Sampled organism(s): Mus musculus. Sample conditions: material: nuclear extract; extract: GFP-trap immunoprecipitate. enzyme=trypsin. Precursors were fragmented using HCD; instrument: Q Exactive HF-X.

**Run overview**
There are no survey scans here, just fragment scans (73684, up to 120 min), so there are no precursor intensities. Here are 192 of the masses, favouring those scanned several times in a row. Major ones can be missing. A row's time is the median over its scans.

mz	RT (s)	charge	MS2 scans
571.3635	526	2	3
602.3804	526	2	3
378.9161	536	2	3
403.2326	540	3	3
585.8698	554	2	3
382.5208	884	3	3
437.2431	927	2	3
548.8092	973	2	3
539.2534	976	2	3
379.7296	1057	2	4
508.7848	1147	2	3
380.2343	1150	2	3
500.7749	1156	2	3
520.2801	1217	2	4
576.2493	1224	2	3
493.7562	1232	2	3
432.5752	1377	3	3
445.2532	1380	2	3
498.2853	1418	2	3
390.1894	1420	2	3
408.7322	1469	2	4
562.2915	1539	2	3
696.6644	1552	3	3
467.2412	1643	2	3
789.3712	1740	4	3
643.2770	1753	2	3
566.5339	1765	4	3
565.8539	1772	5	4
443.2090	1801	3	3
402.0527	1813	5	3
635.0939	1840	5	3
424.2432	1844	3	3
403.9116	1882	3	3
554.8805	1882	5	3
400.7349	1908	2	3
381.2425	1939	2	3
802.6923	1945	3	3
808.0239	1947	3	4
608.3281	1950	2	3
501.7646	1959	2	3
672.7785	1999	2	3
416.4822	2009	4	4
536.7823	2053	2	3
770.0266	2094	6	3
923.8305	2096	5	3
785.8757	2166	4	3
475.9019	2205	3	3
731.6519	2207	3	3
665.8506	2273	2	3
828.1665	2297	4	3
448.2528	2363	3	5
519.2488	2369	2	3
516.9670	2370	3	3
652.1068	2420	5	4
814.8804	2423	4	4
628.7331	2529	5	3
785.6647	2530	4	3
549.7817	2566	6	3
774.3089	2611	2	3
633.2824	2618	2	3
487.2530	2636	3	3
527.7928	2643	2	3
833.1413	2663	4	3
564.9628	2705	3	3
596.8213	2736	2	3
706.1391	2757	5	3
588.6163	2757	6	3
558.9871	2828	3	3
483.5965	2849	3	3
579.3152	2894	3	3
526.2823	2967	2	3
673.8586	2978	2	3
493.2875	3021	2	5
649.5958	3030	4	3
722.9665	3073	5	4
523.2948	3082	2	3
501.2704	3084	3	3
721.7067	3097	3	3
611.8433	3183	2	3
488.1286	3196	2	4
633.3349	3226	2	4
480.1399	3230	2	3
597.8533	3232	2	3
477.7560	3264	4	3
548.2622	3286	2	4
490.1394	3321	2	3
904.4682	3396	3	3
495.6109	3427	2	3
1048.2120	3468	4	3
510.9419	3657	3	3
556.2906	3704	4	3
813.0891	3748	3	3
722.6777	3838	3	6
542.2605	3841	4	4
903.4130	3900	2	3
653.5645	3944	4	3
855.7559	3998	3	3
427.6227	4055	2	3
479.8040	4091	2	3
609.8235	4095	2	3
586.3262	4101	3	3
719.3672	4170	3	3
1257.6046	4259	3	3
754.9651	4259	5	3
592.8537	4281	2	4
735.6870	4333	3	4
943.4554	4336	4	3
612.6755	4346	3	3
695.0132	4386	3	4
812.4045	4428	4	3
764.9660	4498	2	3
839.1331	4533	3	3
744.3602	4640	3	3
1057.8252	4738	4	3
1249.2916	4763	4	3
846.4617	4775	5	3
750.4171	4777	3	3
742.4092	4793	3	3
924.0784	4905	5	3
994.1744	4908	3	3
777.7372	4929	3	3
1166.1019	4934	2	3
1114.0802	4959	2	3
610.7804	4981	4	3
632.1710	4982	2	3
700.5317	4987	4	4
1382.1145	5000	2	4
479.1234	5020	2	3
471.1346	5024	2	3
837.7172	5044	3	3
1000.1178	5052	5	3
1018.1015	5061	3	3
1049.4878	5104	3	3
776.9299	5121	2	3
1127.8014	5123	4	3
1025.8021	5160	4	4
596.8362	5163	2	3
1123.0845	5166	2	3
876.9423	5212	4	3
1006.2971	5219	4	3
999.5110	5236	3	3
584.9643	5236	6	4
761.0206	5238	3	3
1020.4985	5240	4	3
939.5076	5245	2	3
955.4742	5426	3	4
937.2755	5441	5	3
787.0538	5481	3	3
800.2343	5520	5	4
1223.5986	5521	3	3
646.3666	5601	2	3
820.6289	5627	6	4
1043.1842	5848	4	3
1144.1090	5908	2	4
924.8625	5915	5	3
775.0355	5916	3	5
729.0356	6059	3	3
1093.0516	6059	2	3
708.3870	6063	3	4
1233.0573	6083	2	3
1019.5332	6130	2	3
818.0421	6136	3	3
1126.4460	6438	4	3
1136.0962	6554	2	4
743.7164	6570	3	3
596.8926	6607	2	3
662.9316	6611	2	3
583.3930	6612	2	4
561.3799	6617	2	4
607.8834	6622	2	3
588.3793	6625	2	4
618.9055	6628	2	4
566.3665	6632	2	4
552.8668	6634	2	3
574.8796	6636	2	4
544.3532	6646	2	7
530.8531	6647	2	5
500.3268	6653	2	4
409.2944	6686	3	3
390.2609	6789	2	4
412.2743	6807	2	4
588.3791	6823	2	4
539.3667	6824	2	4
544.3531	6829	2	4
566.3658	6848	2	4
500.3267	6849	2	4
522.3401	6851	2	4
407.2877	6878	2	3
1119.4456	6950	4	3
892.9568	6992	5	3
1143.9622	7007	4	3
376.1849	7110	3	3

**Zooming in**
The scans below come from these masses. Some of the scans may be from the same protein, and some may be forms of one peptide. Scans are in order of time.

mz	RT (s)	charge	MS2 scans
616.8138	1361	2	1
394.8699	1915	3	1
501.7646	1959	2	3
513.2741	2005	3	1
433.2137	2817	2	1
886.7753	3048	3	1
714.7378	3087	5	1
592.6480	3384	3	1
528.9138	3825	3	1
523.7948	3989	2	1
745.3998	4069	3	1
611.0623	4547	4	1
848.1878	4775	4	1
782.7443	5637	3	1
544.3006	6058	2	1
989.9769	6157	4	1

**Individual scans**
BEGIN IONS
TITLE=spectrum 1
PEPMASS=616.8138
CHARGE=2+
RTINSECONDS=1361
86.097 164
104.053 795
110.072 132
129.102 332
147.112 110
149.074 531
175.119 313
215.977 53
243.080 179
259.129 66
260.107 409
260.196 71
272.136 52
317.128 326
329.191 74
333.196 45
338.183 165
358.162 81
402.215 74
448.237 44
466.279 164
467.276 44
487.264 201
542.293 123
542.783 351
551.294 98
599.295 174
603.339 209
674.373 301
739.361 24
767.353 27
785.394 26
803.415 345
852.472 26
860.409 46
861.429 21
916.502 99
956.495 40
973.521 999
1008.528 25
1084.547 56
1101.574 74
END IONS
Peak labels: 86.097 L/I immonium | 104.053 M immonium | 110.072 H immonium | 175.119 y1 | 243.080 b2-NH3 | 260.107 b2 | 317.128 b3 | 338.183 y2 | 402.215 y6^2 | 466.279 y3 | 487.264 y8^2 | 542.293 y9-H2O^2 | 542.783 y9-NH3^2 | 551.294 y9^2 | 603.339 y4 | 674.373 y5 | 739.361 a7 | 767.353 b7 | 803.415 y6 | 916.502 y7 | 956.495 y8-NH3 | 973.521 y8 | 1084.547 y9-NH3 | 1101.574 y9
Putative peptide: MQGLEAHKYR (secure, 99%)
From: Tricarboxylate transport protein, mitochondrial (Slc25a1, Q8JZU2)

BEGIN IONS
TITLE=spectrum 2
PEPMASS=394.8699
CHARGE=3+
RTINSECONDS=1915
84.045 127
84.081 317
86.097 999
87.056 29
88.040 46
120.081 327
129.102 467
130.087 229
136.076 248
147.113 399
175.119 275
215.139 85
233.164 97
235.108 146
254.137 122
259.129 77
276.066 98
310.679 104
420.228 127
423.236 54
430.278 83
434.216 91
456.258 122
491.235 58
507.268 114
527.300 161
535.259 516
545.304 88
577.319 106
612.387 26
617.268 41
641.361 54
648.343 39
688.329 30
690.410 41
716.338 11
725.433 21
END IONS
Peak labels: 84.081 K-NH3 immonium | 86.097 L/I immonium | 87.056 N immonium | 88.040 D immonium | 129.102 y1-H2O | 130.087 y1-NH3 | 136.076 Y immonium | 147.113 y1 | 215.139 internal TL | 259.129 b4-H2O^2 | 276.066 internal DCG | 420.228 y4 | 434.216 b3 | 507.268 a4 | 535.259 b4 | 648.343 b5
Putative peptide: YRNTLDCGLK (secure, 99%)
From: Tricarboxylate transport protein, mitochondrial (Slc25a1, Q8JZU2)

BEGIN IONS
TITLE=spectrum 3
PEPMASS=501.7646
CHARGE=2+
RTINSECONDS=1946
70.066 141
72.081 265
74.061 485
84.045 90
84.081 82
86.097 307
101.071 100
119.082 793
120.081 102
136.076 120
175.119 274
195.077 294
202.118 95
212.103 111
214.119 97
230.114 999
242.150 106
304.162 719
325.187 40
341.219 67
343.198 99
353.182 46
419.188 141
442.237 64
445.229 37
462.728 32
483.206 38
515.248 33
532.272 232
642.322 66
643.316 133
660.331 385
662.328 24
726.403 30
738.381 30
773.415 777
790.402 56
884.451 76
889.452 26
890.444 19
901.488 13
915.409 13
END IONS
Peak labels: 74.061 a1 | 84.045 E-H2O immonium | 86.097 L/I immonium | 101.071 Q immonium | 175.119 y1 | 202.118 a2 | 212.103 b2-H2O | 230.114 b2 | 242.150 internal QL | 304.162 y2 | 325.187 b3-H2O | 343.198 b3 | 419.188 y3 | 442.237 y7-H2O^2 | 515.248 y4-NH3 | 532.272 y4 | 642.322 y5-H2O | 660.331 y5 | 773.415 y6 | 884.451 y7-NH3
Putative peptide: TQLQLDER (secure, 99%)
From: Tricarboxylate transport protein, mitochondrial (Slc25a1, Q8JZU2)

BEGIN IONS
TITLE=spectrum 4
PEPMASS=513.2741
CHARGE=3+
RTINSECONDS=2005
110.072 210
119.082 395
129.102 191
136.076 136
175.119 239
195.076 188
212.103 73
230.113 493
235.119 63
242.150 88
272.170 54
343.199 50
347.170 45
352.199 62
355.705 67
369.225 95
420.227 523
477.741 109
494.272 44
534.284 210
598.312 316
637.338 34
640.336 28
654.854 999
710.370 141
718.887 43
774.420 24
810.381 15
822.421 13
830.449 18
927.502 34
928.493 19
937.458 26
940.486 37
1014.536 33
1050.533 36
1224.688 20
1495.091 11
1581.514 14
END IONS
Compared with scan 3, the neutral mass is about 535.29 Da heavier. Shared peaks include scan 3's b2, b3 and y1.
Peak labels: 175.119 y1 | 212.103 b2-H2O | 230.113 b2 | 242.150 internal QL | 272.170 y2 | 343.199 b3 | 352.199 y3-NH3 | 355.705 y6^2 | 369.225 y3 | 420.227 y7^2 | 477.741 y8^2 | 534.284 y9^2 | 598.312 y10^2 | 654.854 y11^2 | 710.370 y12-NH3^2 | 718.887 y12^2 | 822.421 y7-NH3 | 1050.533 y9-NH3
Putative peptide: TQLQLDERANPPR (secure, 99%)
From: Tricarboxylate transport protein, mitochondrial (Slc25a1, Q8JZU2)

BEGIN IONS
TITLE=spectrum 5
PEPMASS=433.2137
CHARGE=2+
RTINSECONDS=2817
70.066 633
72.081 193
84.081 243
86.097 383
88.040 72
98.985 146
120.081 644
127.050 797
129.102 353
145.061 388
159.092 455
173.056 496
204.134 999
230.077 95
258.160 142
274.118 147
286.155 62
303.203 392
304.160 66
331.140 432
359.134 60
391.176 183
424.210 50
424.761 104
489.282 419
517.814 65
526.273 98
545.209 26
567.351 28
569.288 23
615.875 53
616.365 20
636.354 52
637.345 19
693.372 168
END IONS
Peak labels: 72.081 V immonium | 84.081 K-NH3 immonium | 88.040 D immonium | 120.081 F immonium | 129.102 y1-H2O | 145.061 a2 | 159.092 W immonium | 173.056 b2 | 204.134 y2 | 230.077 b3 | 258.160 internal WV-CO | 286.155 internal WV | 303.203 y3 | 359.134 b4-H2O | 391.176 internal GFW | 424.210 p-H2O^2 | 489.282 y4 | 545.209 b5-H2O | 636.354 y5 | 693.372 y6
Putative peptide: GDGFWVGK (secure, 99%)
From: Ubiquitin carboxyl-terminal hydrolase 48 (Usp48, Q3V0C5)

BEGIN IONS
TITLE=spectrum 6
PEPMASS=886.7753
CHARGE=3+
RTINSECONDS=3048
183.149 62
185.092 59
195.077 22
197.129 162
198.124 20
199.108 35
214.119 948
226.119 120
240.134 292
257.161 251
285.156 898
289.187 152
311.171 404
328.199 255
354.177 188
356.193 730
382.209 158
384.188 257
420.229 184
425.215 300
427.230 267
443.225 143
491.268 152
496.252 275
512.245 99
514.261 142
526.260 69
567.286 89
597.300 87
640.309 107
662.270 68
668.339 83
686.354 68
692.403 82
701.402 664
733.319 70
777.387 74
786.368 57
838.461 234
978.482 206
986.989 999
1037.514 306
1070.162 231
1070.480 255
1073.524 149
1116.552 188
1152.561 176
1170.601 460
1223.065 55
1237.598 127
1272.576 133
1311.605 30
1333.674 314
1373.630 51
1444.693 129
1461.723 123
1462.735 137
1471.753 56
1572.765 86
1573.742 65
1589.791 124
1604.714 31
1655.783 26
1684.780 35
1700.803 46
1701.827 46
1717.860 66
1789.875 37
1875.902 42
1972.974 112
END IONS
Peak labels: 185.092 internal PS | 199.108 internal TP | 214.119 b3 | 257.161 a4 | 285.156 b4 | 289.187 y3 | 328.199 a5 | 356.193 b5 | 384.188 internal PSAQ | 420.229 y4 | 427.230 b6 | 491.268 y5 | 496.252 b7-H2O | 512.245 internal PSAQQ | 514.261 b7 | 567.286 b8-H2O | 640.309 internal PSAQQQ | 668.339 b9-H2O | 686.354 b9 | 701.402 y7 | 838.461 y8 | 978.482 y18-NH3^2 | 986.989 y18^2 | 1037.514 y19^2 | 1116.552 y21^2 | 1170.601 y11 | 1333.674 y12 | 1444.693 y13-NH3 | 1461.723 y13 | 1462.735 y13 13C | 1572.765 y14-NH3 | 1589.791 y14 | 1717.860 y15 | 1972.974 y18
Putative peptide: AAAAAASATPSAQQQYGFQHPLAMAAK (secure, 99%)
From: Splicing factor 1 (Sf1, D3YZC9)

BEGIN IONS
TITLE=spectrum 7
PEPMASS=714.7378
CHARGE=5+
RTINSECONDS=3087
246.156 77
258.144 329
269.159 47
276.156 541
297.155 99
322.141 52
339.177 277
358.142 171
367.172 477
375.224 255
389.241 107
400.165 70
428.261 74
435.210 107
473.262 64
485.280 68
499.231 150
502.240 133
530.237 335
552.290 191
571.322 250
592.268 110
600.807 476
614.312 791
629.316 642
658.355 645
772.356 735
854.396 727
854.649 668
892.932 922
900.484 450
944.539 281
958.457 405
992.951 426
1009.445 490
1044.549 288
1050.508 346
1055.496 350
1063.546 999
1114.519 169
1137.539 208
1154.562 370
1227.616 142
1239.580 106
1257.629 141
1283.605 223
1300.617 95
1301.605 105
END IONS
Peak labels: 258.144 y2-H2O | 276.156 y2 | 297.155 b4-H2O | 322.141 internal SAY | 389.241 y3 | 854.396 b23^3 | 992.951 y16^2 | 1009.445 y8 | 1114.519 y18^2 | 1137.539 y9 | 1300.617 y10
Putative peptide: GVSAYSGHYIAHVKDPQSGEWYKFNDEDIEK (uncertain, 60%)
From: Ubiquitin carboxyl-terminal hydrolase 48 (Usp48, Q3V0C5), if the peptide is right
Another precursor seems to contribute: TAGHYELPWVEK (2+), giving 367.172 b4 | 375.224 y3 | 530.237 b5 | 658.355 y5 | 900.484 y7 | 1055.496 b9 | 1063.546 y8 | 1154.562 b10 | 1257.629 y10 | 1283.605 b11

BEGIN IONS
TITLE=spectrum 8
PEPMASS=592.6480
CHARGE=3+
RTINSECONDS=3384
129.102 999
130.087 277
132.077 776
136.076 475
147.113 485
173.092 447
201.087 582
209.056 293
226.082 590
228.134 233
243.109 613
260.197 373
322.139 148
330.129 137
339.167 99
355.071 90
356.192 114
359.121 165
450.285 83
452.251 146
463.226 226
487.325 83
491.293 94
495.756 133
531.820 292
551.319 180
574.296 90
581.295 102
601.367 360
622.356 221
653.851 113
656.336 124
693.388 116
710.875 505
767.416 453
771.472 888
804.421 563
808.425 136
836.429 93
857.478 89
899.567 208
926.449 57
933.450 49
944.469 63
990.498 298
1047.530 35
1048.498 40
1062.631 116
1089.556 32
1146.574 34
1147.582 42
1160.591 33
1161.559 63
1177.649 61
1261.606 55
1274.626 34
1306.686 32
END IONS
Peak labels: 129.102 y1-H2O | 130.087 y1-NH3 | 136.076 Y immonium | 147.113 y1 | 226.082 b2-NH3 | 228.134 internal LN | 243.109 b2 | 260.197 y2 | 339.167 b3-NH3 | 356.192 b3 | 359.121 internal NED | 450.285 y8^2 | 487.325 y4 | 531.820 y9^2 | 601.367 y5 | 653.851 y11^2 | 710.875 y12^2 | 767.416 y13^2 | 771.472 y7 | 899.567 y8 | 1062.631 y9 | 1177.649 y10 | 1306.686 y11
Putative peptide: NQLNEDYKAVNNLLK (secure, 99%)
From: Ubiquitin carboxyl-terminal hydrolase 48 (Usp48, Q3V0C5)

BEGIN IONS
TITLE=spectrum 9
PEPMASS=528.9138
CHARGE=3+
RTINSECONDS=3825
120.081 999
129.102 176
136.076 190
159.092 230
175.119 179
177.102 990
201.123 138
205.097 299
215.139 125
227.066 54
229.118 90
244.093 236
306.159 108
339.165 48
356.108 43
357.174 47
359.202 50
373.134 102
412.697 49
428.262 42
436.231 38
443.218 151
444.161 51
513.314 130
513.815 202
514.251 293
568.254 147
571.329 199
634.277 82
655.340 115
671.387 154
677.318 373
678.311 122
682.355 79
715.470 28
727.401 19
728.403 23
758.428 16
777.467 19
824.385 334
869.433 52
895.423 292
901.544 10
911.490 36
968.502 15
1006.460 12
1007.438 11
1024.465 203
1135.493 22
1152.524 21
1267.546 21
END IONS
Peak labels: 120.081 F immonium | 136.076 Y immonium | 175.119 y1 | 177.102 a2 | 201.123 internal LD-CO | 205.097 b2 | 229.118 internal LD | 244.093 internal DQ | 306.159 y2 | 339.165 y5^2 | 357.174 internal LDQ | 373.134 internal DQE | 412.697 y6^2 | 443.218 y3 | 514.251 y4 | 568.254 y9-NH3^2 | 634.277 y10^2 | 677.318 y5 | 824.385 y6 | 895.423 y7 | 1006.460 y8-H2O | 1007.438 y8-NH3 | 1024.465 y8 | 1135.493 y9-NH3 | 1152.524 y9 | 1267.546 y10
Putative peptide: GFLDQEAFYAHMR (secure, 99%)
From: PR domain zinc finger protein 14 (Prdm14, E9Q3T6)

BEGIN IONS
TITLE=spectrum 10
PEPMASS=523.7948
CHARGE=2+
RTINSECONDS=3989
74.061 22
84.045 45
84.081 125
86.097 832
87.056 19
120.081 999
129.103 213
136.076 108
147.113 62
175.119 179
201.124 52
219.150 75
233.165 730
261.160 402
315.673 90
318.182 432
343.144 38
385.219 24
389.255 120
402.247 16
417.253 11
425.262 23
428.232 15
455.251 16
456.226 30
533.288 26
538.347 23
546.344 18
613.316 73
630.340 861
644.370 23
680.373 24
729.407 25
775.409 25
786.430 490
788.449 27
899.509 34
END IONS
Peak labels: 86.097 L/I immonium | 87.056 N immonium | 120.081 F immonium | 175.119 y1 | 233.165 a2 | 261.160 b2 | 315.673 y5^2 | 318.182 b3 | 343.144 internal PMN | 385.219 y3-NH3 | 389.255 a4 | 402.247 y3 | 417.253 b4 | 456.226 internal PMNL | 533.288 y4 | 613.316 y5-NH3 | 630.340 y5 | 729.407 y6 | 786.430 y7 | 899.509 y8
Putative peptide: FLGVPMNLR (secure, 99%)
From: PR domain zinc finger protein 14 (Prdm14, E9Q3T6)

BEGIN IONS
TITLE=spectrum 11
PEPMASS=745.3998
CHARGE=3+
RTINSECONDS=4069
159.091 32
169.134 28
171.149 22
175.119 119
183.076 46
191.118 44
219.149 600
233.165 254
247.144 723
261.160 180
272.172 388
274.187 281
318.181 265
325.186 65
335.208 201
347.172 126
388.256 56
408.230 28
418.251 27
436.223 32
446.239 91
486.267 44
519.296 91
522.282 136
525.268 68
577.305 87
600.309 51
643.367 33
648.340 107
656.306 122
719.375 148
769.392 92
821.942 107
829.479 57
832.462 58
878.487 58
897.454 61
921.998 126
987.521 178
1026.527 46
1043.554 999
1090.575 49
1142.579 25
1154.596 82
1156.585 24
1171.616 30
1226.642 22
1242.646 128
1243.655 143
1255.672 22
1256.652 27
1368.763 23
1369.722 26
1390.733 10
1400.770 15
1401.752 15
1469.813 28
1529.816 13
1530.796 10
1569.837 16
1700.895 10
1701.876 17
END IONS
Peak labels: 175.119 y1 | 233.165 a2 | 261.160 b2 | 274.187 y2 | 486.267 y4 | 600.309 y5 | 643.367 y11^2 | 821.942 y14^2 | 878.487 y15^2 | 921.998 y16^2 | 987.521 y17^2
Putative peptide: LFMSLLEDTLSKQKNPDVR (secure, 99%)
From: Ubiquitin carboxyl-terminal hydrolase 48 (Usp48, Q3V0C5)
Another precursor seems to contribute: VFAQPNLAEMIQK (2+), giving 247.144 b2 | 318.181 b3 | 388.256 y3 | 446.239 b4 | 519.296 y4 | 648.340 y5 | 719.375 y6 | 832.462 y7 | 1043.554 y9 | 1171.616 y10 | 1242.646 y11

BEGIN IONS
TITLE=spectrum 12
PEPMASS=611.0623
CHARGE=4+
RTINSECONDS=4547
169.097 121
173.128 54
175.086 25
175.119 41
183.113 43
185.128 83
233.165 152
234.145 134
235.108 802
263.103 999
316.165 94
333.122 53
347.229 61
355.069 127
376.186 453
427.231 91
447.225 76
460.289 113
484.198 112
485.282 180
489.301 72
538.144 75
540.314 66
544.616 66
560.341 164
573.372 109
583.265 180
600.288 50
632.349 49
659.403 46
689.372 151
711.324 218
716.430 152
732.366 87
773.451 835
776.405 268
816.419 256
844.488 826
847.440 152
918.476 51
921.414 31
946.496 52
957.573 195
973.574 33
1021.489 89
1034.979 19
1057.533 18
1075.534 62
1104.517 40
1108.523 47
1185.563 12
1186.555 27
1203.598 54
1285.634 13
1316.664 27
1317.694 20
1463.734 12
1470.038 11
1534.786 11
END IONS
Peak labels: 234.145 y2 | 316.165 y8^3 | 484.198 b4 | 544.616 y14^3 | 583.265 b5 | 711.324 b6 | 732.366 y12^2 | 776.405 y20^3 | 816.419 y14^2 | 946.496 y8 | 1057.533 y9-H2O | 1075.534 y9 | 1108.523 b10-NH3 | 1186.555 y10-NH3 | 1203.598 y10 | 1316.664 y11 | 1463.734 y12 | 1534.786 y13
Putative peptide: NHTMVQVPAFLQELVDRDNSK (secure, 99%)
From: Ubiquitin carboxyl-terminal hydrolase 48 (Usp48, Q3V0C5)
Another precursor seems to contribute: DFLAGGVAAAISK (2+), giving 263.103 b2 | 347.229 y3 | 376.186 b3 | 447.225 b4 | 489.301 y5 | 560.341 y6 | 659.403 y7 | 716.430 y8 | 773.451 y9 | 844.488 y10 | 957.573 y11

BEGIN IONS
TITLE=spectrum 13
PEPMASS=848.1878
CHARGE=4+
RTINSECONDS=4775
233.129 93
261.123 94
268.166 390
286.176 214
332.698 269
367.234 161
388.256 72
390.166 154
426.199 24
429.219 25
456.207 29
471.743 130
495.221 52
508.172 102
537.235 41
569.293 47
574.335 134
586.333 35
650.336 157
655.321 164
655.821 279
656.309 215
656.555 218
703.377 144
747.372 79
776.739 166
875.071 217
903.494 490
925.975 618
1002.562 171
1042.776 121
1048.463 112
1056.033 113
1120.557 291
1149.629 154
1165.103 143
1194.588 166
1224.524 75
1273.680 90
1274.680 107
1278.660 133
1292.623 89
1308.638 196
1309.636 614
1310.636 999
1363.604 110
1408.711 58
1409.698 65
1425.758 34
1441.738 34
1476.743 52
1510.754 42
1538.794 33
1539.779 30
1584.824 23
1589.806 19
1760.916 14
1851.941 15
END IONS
Peak labels: 388.256 y3 | 390.166 internal EPY | 426.199 internal PAGAE | 495.221 b4 | 537.235 internal PYEF | 574.335 y4 | 703.377 y5 | 747.372 b19^3 | 903.494 y7 | 925.975 b16^2 | 1002.562 y8 | 1056.033 b18^2 | 1120.557 b19^2 | 1149.629 y9 | 1425.758 b11 | 1441.738 y11 | 1538.794 y12
Putative peptide: HEEVKELYQRLPAGAEPYEFVSLEWLQK selected as M+1 (probable, 90%)
From: Ubiquitin carboxyl-terminal hydrolase 48 (Usp48, Q3V0C5)

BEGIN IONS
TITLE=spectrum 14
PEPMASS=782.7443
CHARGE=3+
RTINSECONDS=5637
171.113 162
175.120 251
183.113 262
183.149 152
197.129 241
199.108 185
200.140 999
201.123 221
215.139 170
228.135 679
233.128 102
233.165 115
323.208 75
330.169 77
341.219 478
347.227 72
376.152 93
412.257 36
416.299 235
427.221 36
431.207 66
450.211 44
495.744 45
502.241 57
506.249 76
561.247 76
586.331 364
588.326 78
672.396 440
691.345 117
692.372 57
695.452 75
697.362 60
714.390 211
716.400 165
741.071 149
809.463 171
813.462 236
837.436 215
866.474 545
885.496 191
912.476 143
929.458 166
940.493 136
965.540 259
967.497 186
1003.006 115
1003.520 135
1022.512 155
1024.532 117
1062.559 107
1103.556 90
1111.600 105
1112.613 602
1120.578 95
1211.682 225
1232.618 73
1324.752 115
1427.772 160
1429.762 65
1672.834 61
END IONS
Peak labels: 183.113 internal TV-H2O | 200.140 a2 | 201.123 internal TV | 228.135 b2 | 323.208 b3-H2O | 330.169 internal LDT | 341.219 b3 | 347.227 y3 | 412.257 b4 | 427.221 internal PLDT | 672.396 y6 | 714.390 y13^2 | 866.474 y8 | 965.540 y9 | 967.497 y19^2 | 1003.006 y20^2 | 1112.613 y10 | 1211.682 y11 | 1324.752 y12 | 1427.772 y13
Putative peptide: NLLAGGFGGMCLVFVGHPLDTVK selected as M+1 (secure, 99%)
From: Mitochondrial carnitine/acylcarnitine carrier protein (Slc25a20, Q9Z2Z6)

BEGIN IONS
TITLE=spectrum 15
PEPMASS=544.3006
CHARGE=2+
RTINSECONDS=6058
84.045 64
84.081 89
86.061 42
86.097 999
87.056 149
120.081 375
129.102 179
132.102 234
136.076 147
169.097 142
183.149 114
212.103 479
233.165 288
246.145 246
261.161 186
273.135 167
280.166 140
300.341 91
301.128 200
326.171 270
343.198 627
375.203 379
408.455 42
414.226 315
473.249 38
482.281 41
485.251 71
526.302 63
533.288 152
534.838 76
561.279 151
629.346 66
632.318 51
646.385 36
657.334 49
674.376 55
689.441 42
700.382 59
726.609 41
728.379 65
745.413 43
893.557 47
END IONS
Peak labels: 86.097 L/I immonium | 87.056 N immonium | 120.081 F immonium | 132.102 y1 | 169.097 internal AP | 212.103 internal PN | 233.165 a2 | 246.145 y2 | 261.161 b2 | 273.135 internal NW-CO | 301.128 internal NW | 326.171 y3-NH3 | 343.198 y3 | 375.203 b3 | 485.251 internal NWIA | 533.288 a4 | 561.279 b4 | 657.334 b5-NH3 | 674.376 b5 | 728.379 b6-NH3 | 745.413 b6
Putative peptide: FLNWIAPNL (secure, 99%)
From: Mitochondrial carnitine/acylcarnitine carrier protein (Slc25a20, Q9Z2Z6)

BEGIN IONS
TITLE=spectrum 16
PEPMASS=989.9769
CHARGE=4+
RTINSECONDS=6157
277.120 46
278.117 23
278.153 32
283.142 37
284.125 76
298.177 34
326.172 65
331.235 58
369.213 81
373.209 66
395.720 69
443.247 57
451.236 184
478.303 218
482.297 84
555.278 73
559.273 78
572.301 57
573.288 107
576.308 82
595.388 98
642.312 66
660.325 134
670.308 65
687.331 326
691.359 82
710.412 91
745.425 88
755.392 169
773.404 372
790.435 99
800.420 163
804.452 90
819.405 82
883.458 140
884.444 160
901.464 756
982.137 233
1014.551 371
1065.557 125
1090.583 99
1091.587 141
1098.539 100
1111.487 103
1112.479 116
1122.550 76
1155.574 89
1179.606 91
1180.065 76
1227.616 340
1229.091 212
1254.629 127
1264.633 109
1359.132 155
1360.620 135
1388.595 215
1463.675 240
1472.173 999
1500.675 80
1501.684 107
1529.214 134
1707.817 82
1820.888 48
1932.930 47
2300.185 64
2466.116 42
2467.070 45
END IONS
Peak labels: 284.125 internal PEG | 331.235 y3 | 451.236 b8^2 | 478.303 y4 | 555.278 b5-H2O | 573.288 b5 | 576.308 y5-NH3 | 642.312 b6-H2O | 660.325 b6 | 755.392 b7-H2O | 773.404 b7 | 883.458 b8-H2O | 884.444 b8-NH3 | 901.464 b8 | 1014.551 b9 | 1359.132 y25^2 | 1463.675 y27-NH3^2 | 1472.173 y27^2
Putative peptide: TLDKDSLQLPEGLCLM(+15.99)QTS(-18.01)FGDVPHFGVFCSDFIAK (outside chance, 10%) / TLDKDSLQLPEGLCLM(+15.99)QTSFGD(-18.01)VPHFGVFCSDFIAK (outside chance, 5%) / TLDKDSLQLPEGLCLM(+15.99)QTSFGDVPHFGVFCS(-18.01)DFIAK (outside chance, 5%) / TLDKDSLQLPEGLCLM(+15.99)QT(-18.01)SFGDVPHFGVFCSDFIAK (outside chance, 5%)
From: PR domain zinc finger protein 14 (Prdm14, E9Q3T6), if the peptide is right

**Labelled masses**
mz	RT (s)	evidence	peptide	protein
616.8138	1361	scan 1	MQGLEAHKYR	Slc25a1
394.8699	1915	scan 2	YRNTLDCGLK	Slc25a1
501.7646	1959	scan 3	TQLQLDER	Slc25a1
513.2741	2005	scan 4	TQLQLDERANPPR	Slc25a1
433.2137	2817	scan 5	GDGFWVGK	Usp48
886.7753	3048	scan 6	AAAAAASATPSAQQQYGFQHPLAMAAK	Sf1
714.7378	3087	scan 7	GVSAYSGHYIAHVKDPQSGEWYKFNDEDIEK (uncertain)	Usp48, if the peptide is right
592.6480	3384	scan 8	NQLNEDYKAVNNLLK	Usp48
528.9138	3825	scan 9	GFLDQEAFYAHMR	Prdm14
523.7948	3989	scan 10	FLGVPMNLR	Prdm14
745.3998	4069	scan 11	LFMSLLEDTLSKQKNPDVR	Usp48
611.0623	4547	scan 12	NHTMVQVPAFLQELVDRDNSK	Usp48
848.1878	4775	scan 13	HEEVKELYQRLPAGAEPYEFVSLEWLQK selected as M+1	Usp48
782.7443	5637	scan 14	NLLAGGFGGMCLVFVGHPLDTVK selected as M+1	Slc25a20
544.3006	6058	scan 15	FLNWIAPNL	Slc25a20
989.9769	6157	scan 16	TLDKDSLQLPEGLCLM(+15.99)QTS(-18.01)FGDVPHFGVFCSDFIAK (only a guess)	Prdm14, if the peptide is right

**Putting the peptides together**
- Scans 1, 2, 3 and 4: 4 peptides of Tricarboxylate transport protein, mitochondrial (Slc25a1, Q8JZU2). These scans cover residues 51-63 and 248-265 of its 311 residues.
- Scans 5, 8, 11, 12 and 13: 5 peptides of Ubiquitin carboxyl-terminal hydrolase 48 (Usp48, Q3V0C5). These scans cover residues 188-206, 425-445, 468-495, 568-582 and 587-594 of its 1052 residues. Scan 7 may belong here too.
- Scans 9 and 10: 2 peptides of PR domain zinc finger protein 14 (Prdm14, E9Q3T6). These scans cover residues 362-370 and 544-556 of its 561 residues. Scan 16 may belong here too.
- Scans 14 and 15: 2 peptides of Mitochondrial carnitine/acylcarnitine carrier protein (Slc25a20, Q9Z2Z6). These scans cover residues 13-35 and 293-301 of its 301 residues.